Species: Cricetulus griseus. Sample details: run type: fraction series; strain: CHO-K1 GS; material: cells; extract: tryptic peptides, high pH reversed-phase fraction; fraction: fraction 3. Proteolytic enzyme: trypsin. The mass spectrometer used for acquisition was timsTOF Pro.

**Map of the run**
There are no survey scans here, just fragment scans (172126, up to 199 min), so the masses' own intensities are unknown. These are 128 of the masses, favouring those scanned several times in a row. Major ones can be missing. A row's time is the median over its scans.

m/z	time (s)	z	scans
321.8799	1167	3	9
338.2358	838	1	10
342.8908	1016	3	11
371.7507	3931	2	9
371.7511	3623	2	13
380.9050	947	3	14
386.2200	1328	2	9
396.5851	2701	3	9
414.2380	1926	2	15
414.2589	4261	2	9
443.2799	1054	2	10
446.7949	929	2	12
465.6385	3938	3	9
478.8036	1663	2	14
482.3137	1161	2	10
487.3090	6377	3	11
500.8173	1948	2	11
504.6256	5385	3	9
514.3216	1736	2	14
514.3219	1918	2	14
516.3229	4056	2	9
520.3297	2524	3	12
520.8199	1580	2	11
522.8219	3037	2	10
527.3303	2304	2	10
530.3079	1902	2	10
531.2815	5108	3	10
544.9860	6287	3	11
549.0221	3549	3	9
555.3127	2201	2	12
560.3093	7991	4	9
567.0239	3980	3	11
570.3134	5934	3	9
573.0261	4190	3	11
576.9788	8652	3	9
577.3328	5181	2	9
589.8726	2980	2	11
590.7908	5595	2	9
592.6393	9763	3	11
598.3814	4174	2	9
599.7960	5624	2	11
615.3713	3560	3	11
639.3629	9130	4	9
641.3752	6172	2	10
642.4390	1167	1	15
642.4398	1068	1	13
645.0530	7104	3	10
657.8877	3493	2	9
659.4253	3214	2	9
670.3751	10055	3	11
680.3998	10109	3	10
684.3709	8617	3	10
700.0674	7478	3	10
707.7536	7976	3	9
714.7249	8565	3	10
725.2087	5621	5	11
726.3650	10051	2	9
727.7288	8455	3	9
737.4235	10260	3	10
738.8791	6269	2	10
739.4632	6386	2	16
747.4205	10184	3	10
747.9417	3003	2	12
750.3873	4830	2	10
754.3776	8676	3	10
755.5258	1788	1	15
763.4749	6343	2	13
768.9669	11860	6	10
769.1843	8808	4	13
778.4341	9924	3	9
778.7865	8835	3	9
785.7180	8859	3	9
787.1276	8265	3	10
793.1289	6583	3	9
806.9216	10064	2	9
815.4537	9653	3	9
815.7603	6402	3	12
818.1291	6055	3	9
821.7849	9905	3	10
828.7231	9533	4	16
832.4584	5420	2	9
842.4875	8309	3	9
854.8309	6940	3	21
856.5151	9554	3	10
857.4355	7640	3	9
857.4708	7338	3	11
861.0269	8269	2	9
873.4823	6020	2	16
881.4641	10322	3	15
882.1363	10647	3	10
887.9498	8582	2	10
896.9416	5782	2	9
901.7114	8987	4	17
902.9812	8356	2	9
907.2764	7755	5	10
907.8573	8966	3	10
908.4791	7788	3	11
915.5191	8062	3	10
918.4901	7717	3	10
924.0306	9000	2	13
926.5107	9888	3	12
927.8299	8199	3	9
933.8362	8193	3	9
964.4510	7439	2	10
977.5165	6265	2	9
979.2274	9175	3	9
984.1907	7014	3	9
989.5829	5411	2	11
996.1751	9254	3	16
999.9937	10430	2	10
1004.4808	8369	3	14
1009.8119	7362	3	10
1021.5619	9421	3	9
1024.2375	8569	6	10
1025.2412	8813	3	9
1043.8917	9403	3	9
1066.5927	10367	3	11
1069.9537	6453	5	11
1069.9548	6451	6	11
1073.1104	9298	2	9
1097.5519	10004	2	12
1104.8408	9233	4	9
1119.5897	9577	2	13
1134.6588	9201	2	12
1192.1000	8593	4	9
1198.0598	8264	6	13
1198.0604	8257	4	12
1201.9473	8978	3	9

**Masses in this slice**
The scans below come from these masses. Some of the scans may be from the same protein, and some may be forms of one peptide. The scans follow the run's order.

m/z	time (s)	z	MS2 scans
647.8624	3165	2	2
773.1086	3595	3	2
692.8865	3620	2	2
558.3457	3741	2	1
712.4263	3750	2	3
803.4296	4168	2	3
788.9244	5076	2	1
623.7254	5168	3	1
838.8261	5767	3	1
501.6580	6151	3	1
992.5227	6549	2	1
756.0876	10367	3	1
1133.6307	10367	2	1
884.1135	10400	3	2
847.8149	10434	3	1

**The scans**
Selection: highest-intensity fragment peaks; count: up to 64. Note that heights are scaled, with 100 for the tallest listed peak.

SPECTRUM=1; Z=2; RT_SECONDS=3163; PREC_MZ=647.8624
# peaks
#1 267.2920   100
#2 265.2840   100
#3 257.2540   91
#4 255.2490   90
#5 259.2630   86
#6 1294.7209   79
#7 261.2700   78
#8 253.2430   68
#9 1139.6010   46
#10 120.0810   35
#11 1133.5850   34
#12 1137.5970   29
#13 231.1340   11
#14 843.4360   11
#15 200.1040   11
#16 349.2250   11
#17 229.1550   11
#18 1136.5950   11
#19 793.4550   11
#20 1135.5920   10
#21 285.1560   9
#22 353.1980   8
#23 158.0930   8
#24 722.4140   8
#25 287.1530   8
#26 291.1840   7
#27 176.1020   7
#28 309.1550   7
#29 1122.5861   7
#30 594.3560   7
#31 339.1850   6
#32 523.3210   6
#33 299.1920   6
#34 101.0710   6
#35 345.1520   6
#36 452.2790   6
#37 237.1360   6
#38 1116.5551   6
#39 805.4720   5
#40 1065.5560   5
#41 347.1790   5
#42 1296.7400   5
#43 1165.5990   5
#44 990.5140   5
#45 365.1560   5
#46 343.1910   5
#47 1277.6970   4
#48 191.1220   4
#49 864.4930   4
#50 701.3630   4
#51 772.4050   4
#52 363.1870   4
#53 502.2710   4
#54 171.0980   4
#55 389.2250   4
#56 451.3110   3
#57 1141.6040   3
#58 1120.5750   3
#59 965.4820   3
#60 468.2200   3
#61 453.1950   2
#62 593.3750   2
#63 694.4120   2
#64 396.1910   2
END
Peak identities: 101.0710 imm. Q, 120.0810 imm. F, 158.0930 y1-NH3, 452.2790 b1, 502.2710 y4, 523.3210 b2, 594.3560 b3, 701.3630 y6, 722.4140 b4, 772.4050 y7, 793.4550 b5, 843.4360 y8, 864.4930 b6, 1294.7209 precursor
Putative IDs:
* (tmtpro)-FAAQAAQQR: 90%
Protein: Copine-1 (LOC100756430, A0A9J7H1G1)

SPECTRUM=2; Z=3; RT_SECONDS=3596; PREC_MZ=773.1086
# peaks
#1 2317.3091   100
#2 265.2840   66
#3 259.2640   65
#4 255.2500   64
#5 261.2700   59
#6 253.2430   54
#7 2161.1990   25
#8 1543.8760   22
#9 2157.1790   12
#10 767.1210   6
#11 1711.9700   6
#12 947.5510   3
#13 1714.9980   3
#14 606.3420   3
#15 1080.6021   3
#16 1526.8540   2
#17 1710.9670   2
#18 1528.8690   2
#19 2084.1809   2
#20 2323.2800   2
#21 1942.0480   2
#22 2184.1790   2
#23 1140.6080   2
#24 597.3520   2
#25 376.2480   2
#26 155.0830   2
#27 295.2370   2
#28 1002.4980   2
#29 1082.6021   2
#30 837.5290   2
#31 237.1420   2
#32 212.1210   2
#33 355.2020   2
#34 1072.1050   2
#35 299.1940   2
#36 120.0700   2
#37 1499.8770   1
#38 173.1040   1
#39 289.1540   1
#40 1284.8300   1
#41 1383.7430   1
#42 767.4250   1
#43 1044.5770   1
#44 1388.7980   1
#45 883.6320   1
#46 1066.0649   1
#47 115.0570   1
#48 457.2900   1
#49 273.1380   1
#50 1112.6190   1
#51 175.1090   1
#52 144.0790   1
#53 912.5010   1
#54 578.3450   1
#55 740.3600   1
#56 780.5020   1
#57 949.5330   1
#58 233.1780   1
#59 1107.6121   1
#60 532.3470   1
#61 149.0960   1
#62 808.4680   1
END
Peak identities: 376.2480 b1, 578.3450 a3, 606.3420 b3, 767.1210 precursor-H2O+++, 767.4250 precursor-NH3+++, 883.6320 y2, 912.5010 y12-NH3++, 1711.9700 y11, 1942.0480 y13, 2317.3091 precursor
Putative IDs:
* (tmtpro)-ATEPGGSVNSTEK(tmtpro)K(tmtpro): 50%
Protein: Protein FAM210B, mitochondrial isoform X2 (Fam210b, A0A9J7JT20), if the peptide is right

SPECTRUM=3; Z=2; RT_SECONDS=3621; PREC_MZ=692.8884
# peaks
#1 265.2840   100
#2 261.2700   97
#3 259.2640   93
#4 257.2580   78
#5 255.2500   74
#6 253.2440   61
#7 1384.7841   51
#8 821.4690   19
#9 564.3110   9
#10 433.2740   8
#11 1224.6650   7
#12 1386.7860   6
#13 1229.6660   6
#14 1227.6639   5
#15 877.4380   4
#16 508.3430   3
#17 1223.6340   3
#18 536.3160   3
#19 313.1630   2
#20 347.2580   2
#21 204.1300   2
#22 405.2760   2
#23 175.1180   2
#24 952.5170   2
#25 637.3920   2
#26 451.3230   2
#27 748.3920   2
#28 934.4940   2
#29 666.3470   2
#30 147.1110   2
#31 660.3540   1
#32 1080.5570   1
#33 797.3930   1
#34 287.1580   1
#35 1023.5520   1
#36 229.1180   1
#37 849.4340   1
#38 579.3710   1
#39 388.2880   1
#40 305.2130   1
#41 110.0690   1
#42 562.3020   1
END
Peak identities: 305.2130 tag ion, 405.2760 a2, 433.2740 b2, 451.3230 y1, 508.3430 y2, 536.3160 a3, 564.3110 b3, 637.3920 y3, 748.3920 b5, 821.4690 y5, 877.4380 b6, 934.4940 y6-H2O, 952.5170 y6, 1023.5520 y7, 1384.7841 precursor
Putative IDs:
* (tmtpro)-GAMPSEGK(tmtpro): 90%
Protein: Bcl-2-like protein 13 (Bcl2l13, G3HQ88)

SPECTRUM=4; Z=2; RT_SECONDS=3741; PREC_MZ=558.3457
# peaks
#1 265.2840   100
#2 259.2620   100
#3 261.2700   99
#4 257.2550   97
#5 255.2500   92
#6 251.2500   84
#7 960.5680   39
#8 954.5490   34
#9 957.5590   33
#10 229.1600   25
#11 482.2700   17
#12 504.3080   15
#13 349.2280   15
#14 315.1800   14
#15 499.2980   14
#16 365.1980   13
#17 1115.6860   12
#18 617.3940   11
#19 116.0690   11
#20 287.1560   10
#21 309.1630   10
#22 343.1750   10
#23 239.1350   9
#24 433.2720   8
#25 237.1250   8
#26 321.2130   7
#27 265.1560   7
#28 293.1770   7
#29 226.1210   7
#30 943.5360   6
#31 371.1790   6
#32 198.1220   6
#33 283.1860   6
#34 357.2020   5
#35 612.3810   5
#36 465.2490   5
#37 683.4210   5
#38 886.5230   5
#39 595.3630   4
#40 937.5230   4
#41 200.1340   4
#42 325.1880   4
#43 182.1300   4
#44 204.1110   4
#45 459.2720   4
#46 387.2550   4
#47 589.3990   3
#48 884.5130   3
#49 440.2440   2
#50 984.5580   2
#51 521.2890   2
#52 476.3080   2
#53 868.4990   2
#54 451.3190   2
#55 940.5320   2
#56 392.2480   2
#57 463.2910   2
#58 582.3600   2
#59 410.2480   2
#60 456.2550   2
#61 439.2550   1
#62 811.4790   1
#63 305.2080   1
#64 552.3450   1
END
Peak identities: 433.2720 b1, 482.2700 y4-NH3, 499.2980 y4, 504.3080 b2, 589.3990 a3, 612.3810 y5, 617.3940 b3, 683.4210 y6, 1115.6860 precursor
Putative IDs:
* (tmtpro)-QALPQVR: 85%
Protein: Copine-1 (LOC100756430, A0A9J7H1G1)

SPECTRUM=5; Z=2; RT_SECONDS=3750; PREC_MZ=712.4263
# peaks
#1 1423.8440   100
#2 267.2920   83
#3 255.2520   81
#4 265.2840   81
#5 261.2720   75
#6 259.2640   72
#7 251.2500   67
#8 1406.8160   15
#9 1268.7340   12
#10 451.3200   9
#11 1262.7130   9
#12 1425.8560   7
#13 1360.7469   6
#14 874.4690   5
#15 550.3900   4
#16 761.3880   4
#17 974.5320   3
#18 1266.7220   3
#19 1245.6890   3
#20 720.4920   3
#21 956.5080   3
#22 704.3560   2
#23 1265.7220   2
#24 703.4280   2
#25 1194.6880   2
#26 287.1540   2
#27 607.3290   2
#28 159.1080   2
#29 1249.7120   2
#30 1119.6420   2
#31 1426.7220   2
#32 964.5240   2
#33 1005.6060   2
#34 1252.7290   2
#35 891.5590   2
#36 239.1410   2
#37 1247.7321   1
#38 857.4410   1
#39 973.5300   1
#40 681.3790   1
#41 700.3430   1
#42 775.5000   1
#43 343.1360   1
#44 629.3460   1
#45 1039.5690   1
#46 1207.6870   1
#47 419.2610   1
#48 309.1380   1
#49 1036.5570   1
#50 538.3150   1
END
Peak identities: 419.2610 b1, 451.3200 y1, 550.3900 y2, 703.4280 precursor-H2O++, 704.3560 b4, 720.4920 y4, 761.3880 b5, 857.4410 b6-NH3, 874.4690 b6, 891.5590 y6, 956.5080 b7-NH3, 973.5300 b7, 1005.6060 y7, 1423.8440 precursor
Putative IDs:
* (tmtpro)-NNGNGLVK(tmtpro): 90%
Protein: Copine-1 (LOC100756430, A0A9J7H1G1)

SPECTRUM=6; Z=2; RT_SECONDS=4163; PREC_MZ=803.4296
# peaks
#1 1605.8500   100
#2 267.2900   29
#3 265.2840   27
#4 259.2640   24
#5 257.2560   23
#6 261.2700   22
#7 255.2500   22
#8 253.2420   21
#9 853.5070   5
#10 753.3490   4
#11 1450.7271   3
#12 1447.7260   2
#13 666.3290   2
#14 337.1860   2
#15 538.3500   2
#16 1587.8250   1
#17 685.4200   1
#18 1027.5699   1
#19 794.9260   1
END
Peak identities: 538.3500 y2, 685.4200 y3, 753.3490 b4, 853.5070 y5, 1027.5699 y7, 1605.8500 precursor
Putative IDs:
* (tmtpro)-NC(cam)SSPAFSK(tmtpro): 90%
Protein: Copine-1 (LOC100756430, A0A9J7H1G1)

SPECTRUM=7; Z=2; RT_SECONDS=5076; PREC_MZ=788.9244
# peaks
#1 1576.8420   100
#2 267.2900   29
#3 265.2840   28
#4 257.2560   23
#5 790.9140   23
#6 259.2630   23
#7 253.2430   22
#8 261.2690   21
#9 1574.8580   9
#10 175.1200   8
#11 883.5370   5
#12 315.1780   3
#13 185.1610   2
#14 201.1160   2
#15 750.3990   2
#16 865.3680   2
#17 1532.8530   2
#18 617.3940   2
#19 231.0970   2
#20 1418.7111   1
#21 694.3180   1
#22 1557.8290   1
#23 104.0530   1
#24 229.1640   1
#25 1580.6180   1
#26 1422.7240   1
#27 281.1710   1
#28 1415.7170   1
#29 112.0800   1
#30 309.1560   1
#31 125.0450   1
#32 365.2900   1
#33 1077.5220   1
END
Peak identities: 175.1200 y1, 694.3180 b4, 883.5370 y8, 1576.8420 precursor
Putative IDs:
* (tmtpro)-C(cam)GGDLGTPIQVR: 60%
Protein: Copine-1 (LOC100756430, A0A9J7H1G1), if the peptide is right

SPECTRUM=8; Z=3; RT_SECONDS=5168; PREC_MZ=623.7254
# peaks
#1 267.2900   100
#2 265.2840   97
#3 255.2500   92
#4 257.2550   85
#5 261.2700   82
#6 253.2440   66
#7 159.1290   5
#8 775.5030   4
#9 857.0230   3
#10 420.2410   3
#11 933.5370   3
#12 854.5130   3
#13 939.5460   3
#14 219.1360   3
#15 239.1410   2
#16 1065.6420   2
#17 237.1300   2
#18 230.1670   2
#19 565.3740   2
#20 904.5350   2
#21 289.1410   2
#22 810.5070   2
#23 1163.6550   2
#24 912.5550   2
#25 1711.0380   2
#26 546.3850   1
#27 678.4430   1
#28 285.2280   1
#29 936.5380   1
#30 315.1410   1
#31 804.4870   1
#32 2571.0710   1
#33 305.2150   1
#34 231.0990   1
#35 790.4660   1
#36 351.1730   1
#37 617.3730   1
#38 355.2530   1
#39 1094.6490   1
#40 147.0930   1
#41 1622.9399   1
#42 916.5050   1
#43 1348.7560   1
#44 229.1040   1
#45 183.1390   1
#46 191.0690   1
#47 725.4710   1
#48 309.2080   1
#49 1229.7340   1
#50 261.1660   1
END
Peak identities: 305.2150 tag ion, 420.2410 b1, 565.3740 y2, 678.4430 y3, 725.4710 y7++, 775.5030 y4, 904.5350 y5, 1094.6490 b4
Putative IDs:
* (tmtpro)-DLK(tmtpro)EPLNK(tmtpro): 90%
Protein: Bcl-2-like protein 13 (Bcl2l13, G3HQ88)

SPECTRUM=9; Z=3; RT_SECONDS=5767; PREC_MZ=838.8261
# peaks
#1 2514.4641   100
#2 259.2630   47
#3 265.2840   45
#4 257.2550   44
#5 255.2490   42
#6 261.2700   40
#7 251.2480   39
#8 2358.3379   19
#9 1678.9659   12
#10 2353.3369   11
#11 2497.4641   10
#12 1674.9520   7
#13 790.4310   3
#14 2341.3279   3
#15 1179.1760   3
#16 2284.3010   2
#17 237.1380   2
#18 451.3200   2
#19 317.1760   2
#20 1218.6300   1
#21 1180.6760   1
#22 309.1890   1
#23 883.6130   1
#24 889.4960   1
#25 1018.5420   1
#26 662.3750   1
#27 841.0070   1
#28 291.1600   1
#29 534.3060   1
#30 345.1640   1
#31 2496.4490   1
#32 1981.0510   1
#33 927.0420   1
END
Peak identities: 451.3200 y1, 534.3060 b2, 662.3750 b3, 790.4310 b4, 883.6130 y2, 889.4960 b5, 927.0420 y11++, 1018.5420 b6, 1218.6300 b8, 2514.4641 precursor
Putative IDs:
* (tmtpro)-TQQQVEAEVSNIK(tmtpro)K(tmtpro): 90%
Protein: COP9 signalosome complex subunit 7b isoform X1 (Cops7b, A0A9J7F7T2)

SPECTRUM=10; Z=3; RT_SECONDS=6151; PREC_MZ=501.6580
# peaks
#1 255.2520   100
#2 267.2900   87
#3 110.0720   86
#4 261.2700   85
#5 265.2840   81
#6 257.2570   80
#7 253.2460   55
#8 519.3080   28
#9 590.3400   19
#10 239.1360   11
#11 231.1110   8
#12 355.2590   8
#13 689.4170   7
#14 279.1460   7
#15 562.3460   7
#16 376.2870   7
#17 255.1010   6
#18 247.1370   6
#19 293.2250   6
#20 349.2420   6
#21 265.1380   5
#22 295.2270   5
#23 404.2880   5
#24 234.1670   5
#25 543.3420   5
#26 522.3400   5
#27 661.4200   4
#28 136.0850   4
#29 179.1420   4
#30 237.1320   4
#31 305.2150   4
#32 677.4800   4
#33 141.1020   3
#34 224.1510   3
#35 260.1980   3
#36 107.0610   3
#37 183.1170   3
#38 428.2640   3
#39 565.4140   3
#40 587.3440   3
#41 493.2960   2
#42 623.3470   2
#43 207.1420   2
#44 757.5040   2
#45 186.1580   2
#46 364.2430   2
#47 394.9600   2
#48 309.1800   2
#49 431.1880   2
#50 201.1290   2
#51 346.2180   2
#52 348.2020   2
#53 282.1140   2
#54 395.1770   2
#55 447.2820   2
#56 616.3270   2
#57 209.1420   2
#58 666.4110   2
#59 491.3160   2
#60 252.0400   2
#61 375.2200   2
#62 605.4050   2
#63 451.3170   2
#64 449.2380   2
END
Peak identities: 110.0720 imm. H, 305.2150 tag ion, 376.2870 a1, 404.2880 b1, 451.3170 y1, 491.3160 a2, 519.3080 b2, 562.3460 a3, 590.3400 b3, 661.4200 a4, 677.4800 y3, 689.4170 b4
Putative IDs:
* (tmtpro)-VDAVHLLK(tmtpro): 40%
Protein: Copine-1 (LOC100756430, A0A9J7H1G1), if the peptide is right

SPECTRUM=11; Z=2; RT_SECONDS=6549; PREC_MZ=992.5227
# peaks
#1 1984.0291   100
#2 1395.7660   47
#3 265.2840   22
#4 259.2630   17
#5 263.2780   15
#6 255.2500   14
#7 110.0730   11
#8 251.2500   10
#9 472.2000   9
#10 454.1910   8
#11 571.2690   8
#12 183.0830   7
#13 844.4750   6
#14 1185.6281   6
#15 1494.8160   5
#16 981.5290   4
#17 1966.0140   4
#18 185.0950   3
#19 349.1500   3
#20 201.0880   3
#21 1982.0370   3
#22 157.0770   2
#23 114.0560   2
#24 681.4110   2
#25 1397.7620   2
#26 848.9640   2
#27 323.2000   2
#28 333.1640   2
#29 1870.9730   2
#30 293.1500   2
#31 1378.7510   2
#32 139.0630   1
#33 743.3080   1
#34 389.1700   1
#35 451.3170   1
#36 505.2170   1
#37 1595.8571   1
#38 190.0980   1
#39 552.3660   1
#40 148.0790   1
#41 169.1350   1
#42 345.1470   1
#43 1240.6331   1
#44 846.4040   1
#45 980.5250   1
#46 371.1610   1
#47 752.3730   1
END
Peak identities: 110.0730 imm. H, 114.0560 b1, 201.0880 b2, 371.1610 b4-H2O, 389.1700 b4, 451.3170 y1, 472.2000 b5-H2O, 505.2170 int. GFHY, 552.3660 y2, 571.2690 b6-H2O, 681.4110 y3, 844.4750 y4, 848.9640 y12++, 981.5290 y5, 1185.6281 y7, 1378.7510 y9-NH3, 1395.7660 y9, 1494.8160 y10, 1595.8571 y11, 1870.9730 y14, 1984.0291 precursor
Putative IDs:
* (ac)-ASSTTVPLGFHYETK(tmtpro): 99%
Protein: Bcl-2-like protein 13 (Bcl2l13, G3HQ88)

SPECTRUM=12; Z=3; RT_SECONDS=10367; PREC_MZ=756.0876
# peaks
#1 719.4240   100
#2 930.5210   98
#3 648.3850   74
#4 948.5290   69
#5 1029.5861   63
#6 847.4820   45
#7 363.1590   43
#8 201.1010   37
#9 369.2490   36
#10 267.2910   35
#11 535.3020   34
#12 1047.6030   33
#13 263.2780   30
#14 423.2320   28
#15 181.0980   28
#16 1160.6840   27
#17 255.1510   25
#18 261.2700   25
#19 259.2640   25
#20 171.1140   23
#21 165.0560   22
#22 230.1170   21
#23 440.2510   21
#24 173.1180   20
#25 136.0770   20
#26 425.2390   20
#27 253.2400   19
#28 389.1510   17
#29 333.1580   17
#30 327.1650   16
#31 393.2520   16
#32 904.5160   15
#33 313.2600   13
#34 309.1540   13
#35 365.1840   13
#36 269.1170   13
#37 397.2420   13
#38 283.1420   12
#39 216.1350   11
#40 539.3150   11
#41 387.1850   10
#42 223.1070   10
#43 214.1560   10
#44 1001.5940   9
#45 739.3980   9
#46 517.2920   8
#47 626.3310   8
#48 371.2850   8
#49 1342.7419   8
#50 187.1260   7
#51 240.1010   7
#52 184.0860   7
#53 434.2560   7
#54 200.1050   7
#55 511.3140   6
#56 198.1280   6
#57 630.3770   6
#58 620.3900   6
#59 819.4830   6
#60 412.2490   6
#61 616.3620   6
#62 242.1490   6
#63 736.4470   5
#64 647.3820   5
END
Peak identities: 136.0770 imm. Y, 214.1560 int. QL-CO, 242.1490 int. QL, 269.1170 y2, 309.1540 int. PTQ-H2O, 327.1650 int. PTQ, 434.2560 b1, 440.2510 int. PTQL, 517.2920 b2-H2O, 535.3020 b2, 539.3150 int. PTQLV, 620.3900 a3, 630.3770 b3-H2O, 648.3850 b3, 719.4240 b4, 819.4830 a5, 847.4820 b5, 930.5210 b6-H2O, 948.5290 b6, 1029.5861 b7-H2O, 1047.6030 b7, 1160.6840 b8, 1342.7419 b10-H2O
Putative IDs:
* (tmtpro)-ETLAQTVLAEVPTQLVSY: 99%
Protein: Copine-1 (LOC100756430, A0A9J7H1G1)

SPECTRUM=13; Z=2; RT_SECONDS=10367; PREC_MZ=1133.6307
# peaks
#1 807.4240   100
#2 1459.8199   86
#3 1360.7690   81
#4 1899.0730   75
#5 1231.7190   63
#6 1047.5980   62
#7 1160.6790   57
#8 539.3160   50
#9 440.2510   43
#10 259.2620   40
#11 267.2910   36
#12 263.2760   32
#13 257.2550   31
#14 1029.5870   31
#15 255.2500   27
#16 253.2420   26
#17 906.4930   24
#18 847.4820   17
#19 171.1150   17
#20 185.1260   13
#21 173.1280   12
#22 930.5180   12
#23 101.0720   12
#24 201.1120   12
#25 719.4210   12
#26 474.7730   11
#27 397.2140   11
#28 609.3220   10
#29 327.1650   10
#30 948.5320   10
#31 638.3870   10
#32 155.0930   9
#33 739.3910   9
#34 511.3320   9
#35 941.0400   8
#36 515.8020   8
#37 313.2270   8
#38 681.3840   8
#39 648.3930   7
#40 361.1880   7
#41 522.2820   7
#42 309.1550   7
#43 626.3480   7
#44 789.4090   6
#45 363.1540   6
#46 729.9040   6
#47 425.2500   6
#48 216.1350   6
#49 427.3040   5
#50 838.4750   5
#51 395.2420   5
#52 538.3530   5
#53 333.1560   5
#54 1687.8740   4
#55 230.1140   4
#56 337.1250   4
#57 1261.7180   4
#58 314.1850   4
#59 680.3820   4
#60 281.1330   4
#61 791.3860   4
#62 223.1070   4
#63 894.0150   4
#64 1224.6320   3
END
The same neutral mass as scan 12, at another charge and at about the same time. The peaks in common include that scan's b3, b4, b5, b6, b7 and b8.
Peak identities: 101.0720 imm. Q, 185.1260 int. LA, 230.1140 int. QT, 309.1550 int. PTQ-H2O, 327.1650 int. PTQ, 440.2510 int. PTQL, 539.3160 int. PTQLV, 609.3220 y5, 626.3480 int. PTQLVS, 648.3930 b3, 719.4210 b4, 789.4090 y7-H2O, 807.4240 y7, 847.4820 b5, 906.4930 y8, 930.5180 b6-H2O, 948.5320 b6, 1029.5870 b7-H2O, 1047.5980 b7, 1160.6790 b8, 1231.7190 b9, 1360.7690 b10, 1459.8199 b11, 1899.0730 b15
Putative IDs:
* (tmtpro)-ETLAQTVLAEVPTQLVSY: 99%
Protein: Copine-1 (LOC100756430, A0A9J7H1G1)

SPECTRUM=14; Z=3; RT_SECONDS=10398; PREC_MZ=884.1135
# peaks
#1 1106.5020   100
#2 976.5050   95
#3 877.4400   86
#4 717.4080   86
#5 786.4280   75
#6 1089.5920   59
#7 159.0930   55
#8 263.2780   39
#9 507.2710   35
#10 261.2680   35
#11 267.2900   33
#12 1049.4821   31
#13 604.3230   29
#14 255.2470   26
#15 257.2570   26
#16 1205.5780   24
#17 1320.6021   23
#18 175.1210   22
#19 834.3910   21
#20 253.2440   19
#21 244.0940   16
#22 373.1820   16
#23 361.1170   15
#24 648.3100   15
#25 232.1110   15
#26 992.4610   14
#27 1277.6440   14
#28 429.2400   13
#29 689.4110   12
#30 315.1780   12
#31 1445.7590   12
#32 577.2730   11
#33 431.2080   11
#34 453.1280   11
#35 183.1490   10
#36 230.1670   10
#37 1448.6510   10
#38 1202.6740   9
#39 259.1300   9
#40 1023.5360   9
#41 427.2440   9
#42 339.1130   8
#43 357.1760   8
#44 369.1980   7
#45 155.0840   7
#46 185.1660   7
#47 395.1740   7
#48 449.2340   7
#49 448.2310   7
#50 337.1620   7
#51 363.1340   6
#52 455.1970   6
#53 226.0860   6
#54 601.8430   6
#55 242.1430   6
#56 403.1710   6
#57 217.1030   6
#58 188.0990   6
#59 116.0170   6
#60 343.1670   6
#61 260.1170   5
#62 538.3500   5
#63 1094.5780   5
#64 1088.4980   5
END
Peak identities: 159.0930 imm. W, 175.1210 y1, 244.0940 int. QD, 357.1760 int. LQD, 431.2080 y3-NH3, 448.2310 y3, 507.2710 b2, 577.2730 y4, 604.3230 b3, 648.3100 y5, 689.4110 a4, 717.4080 b4, 834.3910 y6, 877.4400 b5, 976.5050 b6, 992.4610 y8, 1049.4821 y9, 1088.4980 y10-H2O, 1089.5920 b7, 1106.5020 y10, 1202.6740 b8, 1205.5780 y11, 1320.6021 y12, 1445.7590 b10, 1448.6510 y13
Putative IDs:
* (tmtpro)-SDPLC(cam)VLLQDVGGGTWAELC(cam)R: 99%
Protein: Copine-1 (LOC100756430, A0A9J7H1G1)

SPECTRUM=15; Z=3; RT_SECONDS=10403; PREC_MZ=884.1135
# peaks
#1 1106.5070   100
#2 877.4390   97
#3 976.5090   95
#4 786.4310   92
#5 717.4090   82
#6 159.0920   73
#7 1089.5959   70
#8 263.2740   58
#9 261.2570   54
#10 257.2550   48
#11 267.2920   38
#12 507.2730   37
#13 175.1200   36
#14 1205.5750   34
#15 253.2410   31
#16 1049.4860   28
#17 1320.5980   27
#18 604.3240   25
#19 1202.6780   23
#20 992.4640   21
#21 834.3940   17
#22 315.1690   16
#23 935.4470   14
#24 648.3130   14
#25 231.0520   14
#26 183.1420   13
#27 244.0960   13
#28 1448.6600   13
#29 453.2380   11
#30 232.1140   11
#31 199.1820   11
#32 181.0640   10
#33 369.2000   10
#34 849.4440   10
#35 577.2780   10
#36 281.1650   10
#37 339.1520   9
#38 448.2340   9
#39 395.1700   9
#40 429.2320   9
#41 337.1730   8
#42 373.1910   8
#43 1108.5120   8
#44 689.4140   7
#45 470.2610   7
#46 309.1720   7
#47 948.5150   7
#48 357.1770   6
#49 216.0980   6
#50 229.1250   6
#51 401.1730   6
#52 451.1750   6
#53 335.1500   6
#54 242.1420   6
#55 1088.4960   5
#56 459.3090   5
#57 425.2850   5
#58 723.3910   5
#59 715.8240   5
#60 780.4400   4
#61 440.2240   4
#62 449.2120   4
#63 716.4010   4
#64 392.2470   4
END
The same precursor as scan 14 and at about the same time. The peaks in common include scan 14's y5, y6, y8, y9, y10, y11, y12 and y13.
Peak identities: 159.0920 imm. W, 175.1200 y1, 216.0980 int. GGT, 335.1500 y2, 357.1770 int. LQD, 373.1910 int. LC(cam)V, 392.2470 b1, 448.2340 y3, 470.2610 int. LLQD, 507.2730 b2, 577.2780 y4, 604.3240 b3, 648.3130 y5, 689.4140 a4, 715.8240 y13-H2O++, 717.4090 b4, 834.3940 y6, 849.4440 a5, 877.4390 b5, 935.4470 y7, 948.5150 a6, 976.5090 b6, 992.4640 y8, 1049.4860 y9, 1088.4960 y10-H2O, 1089.5959 b7, 1106.5070 y10, 1202.6780 b8, 1205.5750 y11, 1320.5980 y12, 1448.6600 y13
Putative IDs:
* (tmtpro)-SDPLC(cam)VLLQDVGGGTWAELC(cam)R: 99%
Protein: Copine-1 (LOC100756430, A0A9J7H1G1)

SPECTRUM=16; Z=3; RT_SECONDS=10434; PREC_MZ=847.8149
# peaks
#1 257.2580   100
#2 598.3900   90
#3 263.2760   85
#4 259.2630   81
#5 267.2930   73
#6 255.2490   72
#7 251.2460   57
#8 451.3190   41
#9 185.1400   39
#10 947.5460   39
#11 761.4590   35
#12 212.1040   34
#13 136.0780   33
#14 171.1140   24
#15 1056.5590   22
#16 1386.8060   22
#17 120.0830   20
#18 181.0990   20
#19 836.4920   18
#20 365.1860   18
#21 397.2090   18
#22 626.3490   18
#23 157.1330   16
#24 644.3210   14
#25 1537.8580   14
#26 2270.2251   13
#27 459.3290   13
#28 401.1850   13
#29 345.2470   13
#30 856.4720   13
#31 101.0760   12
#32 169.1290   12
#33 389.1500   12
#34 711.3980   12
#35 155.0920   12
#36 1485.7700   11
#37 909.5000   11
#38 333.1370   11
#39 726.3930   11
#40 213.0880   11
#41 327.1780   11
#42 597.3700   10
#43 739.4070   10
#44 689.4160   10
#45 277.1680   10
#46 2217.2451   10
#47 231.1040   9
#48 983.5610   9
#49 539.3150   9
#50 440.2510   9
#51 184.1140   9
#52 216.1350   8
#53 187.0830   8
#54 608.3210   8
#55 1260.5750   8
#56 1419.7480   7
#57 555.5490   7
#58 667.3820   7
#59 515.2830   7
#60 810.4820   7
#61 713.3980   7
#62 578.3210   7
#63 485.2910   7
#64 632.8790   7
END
Peak identities: 120.0830 imm. F, 136.0780 imm. Y, 213.0880 b2-H2O, 397.2090 b4-H2O, 440.2510 int. PTQL, 451.3190 y1, 539.3150 int. PTQLV, 598.3900 y2, 626.3490 int. PTQLVS, 644.3210 b6, 761.4590 y3, 856.4720 b8, 909.5000 b9-H2O, 947.5460 y5, 1056.5590 b10, 1386.8060 y9
Putative IDs:
* ETLAQTVLAEVPTQLVSYFK(tmtpro): 90%
Protein: Copine-1 (LOC100756430, A0A9J7H1G1)

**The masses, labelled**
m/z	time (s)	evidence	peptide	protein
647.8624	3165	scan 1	(tmtpro)-FAAQAAQQR	Copine-1 (A0A9J7H1G1)
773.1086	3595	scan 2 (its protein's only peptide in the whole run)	(tmtpro)-ATEPGGSVNSTEK(tmtpro)K(tmtpro) (only a guess)	Fam210b, if the peptide is right (rests on one peptide)
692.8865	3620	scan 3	(tmtpro)-GAMPSEGK(tmtpro)	Bcl2l13
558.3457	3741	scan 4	(tmtpro)-QALPQVR	Copine-1 (A0A9J7H1G1)
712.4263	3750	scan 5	(tmtpro)-NNGNGLVK(tmtpro)	Copine-1 (A0A9J7H1G1)
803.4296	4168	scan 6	(tmtpro)-NC(cam)SSPAFSK(tmtpro)	Copine-1 (A0A9J7H1G1)
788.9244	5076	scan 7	(tmtpro)-C(cam)GGDLGTPIQVR (uncertain)	Copine-1 (A0A9J7H1G1), if the peptide is right
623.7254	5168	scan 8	(tmtpro)-DLK(tmtpro)EPLNK(tmtpro)	Bcl2l13
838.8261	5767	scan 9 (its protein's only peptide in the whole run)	(tmtpro)-TQQQVEAEVSNIK(tmtpro)K(tmtpro)	Cops7b (rests on one peptide)
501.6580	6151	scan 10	(tmtpro)-VDAVHLLK(tmtpro) (only a guess)	Copine-1 (A0A9J7H1G1), if the peptide is right
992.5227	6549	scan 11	(ac)-ASSTTVPLGFHYETK(tmtpro)	Bcl2l13
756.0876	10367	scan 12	(tmtpro)-ETLAQTVLAEVPTQLVSY	Copine-1 (A0A9J7H1G1)
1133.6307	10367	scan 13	(tmtpro)-ETLAQTVLAEVPTQLVSY	Copine-1 (A0A9J7H1G1)
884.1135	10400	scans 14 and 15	(tmtpro)-SDPLC(cam)VLLQDVGGGTWAELC(cam)R	Copine-1 (A0A9J7H1G1)
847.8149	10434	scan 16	ETLAQTVLAEVPTQLVSYFK(tmtpro)	Copine-1 (A0A9J7H1G1)

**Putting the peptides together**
- Scans 1, 4, 5, 6, 12, 13, 14, 15 and 16: 7 peptides of Copine-1 (LOC100756430, A0A9J7H1G1). These scans cover residues 342-349, 952-972, 978-986, 1304-1310, 1327-1335 and 1421-1440 of its 1463 residues. Scans 7 and 10 may belong here too.
- Scans 3, 8 and 11: 3 peptides of Bcl-2-like protein 13 (Bcl2l13, G3HQ88). These scans cover residues 2-16, 111-118 and 399-406 of its 433 residues.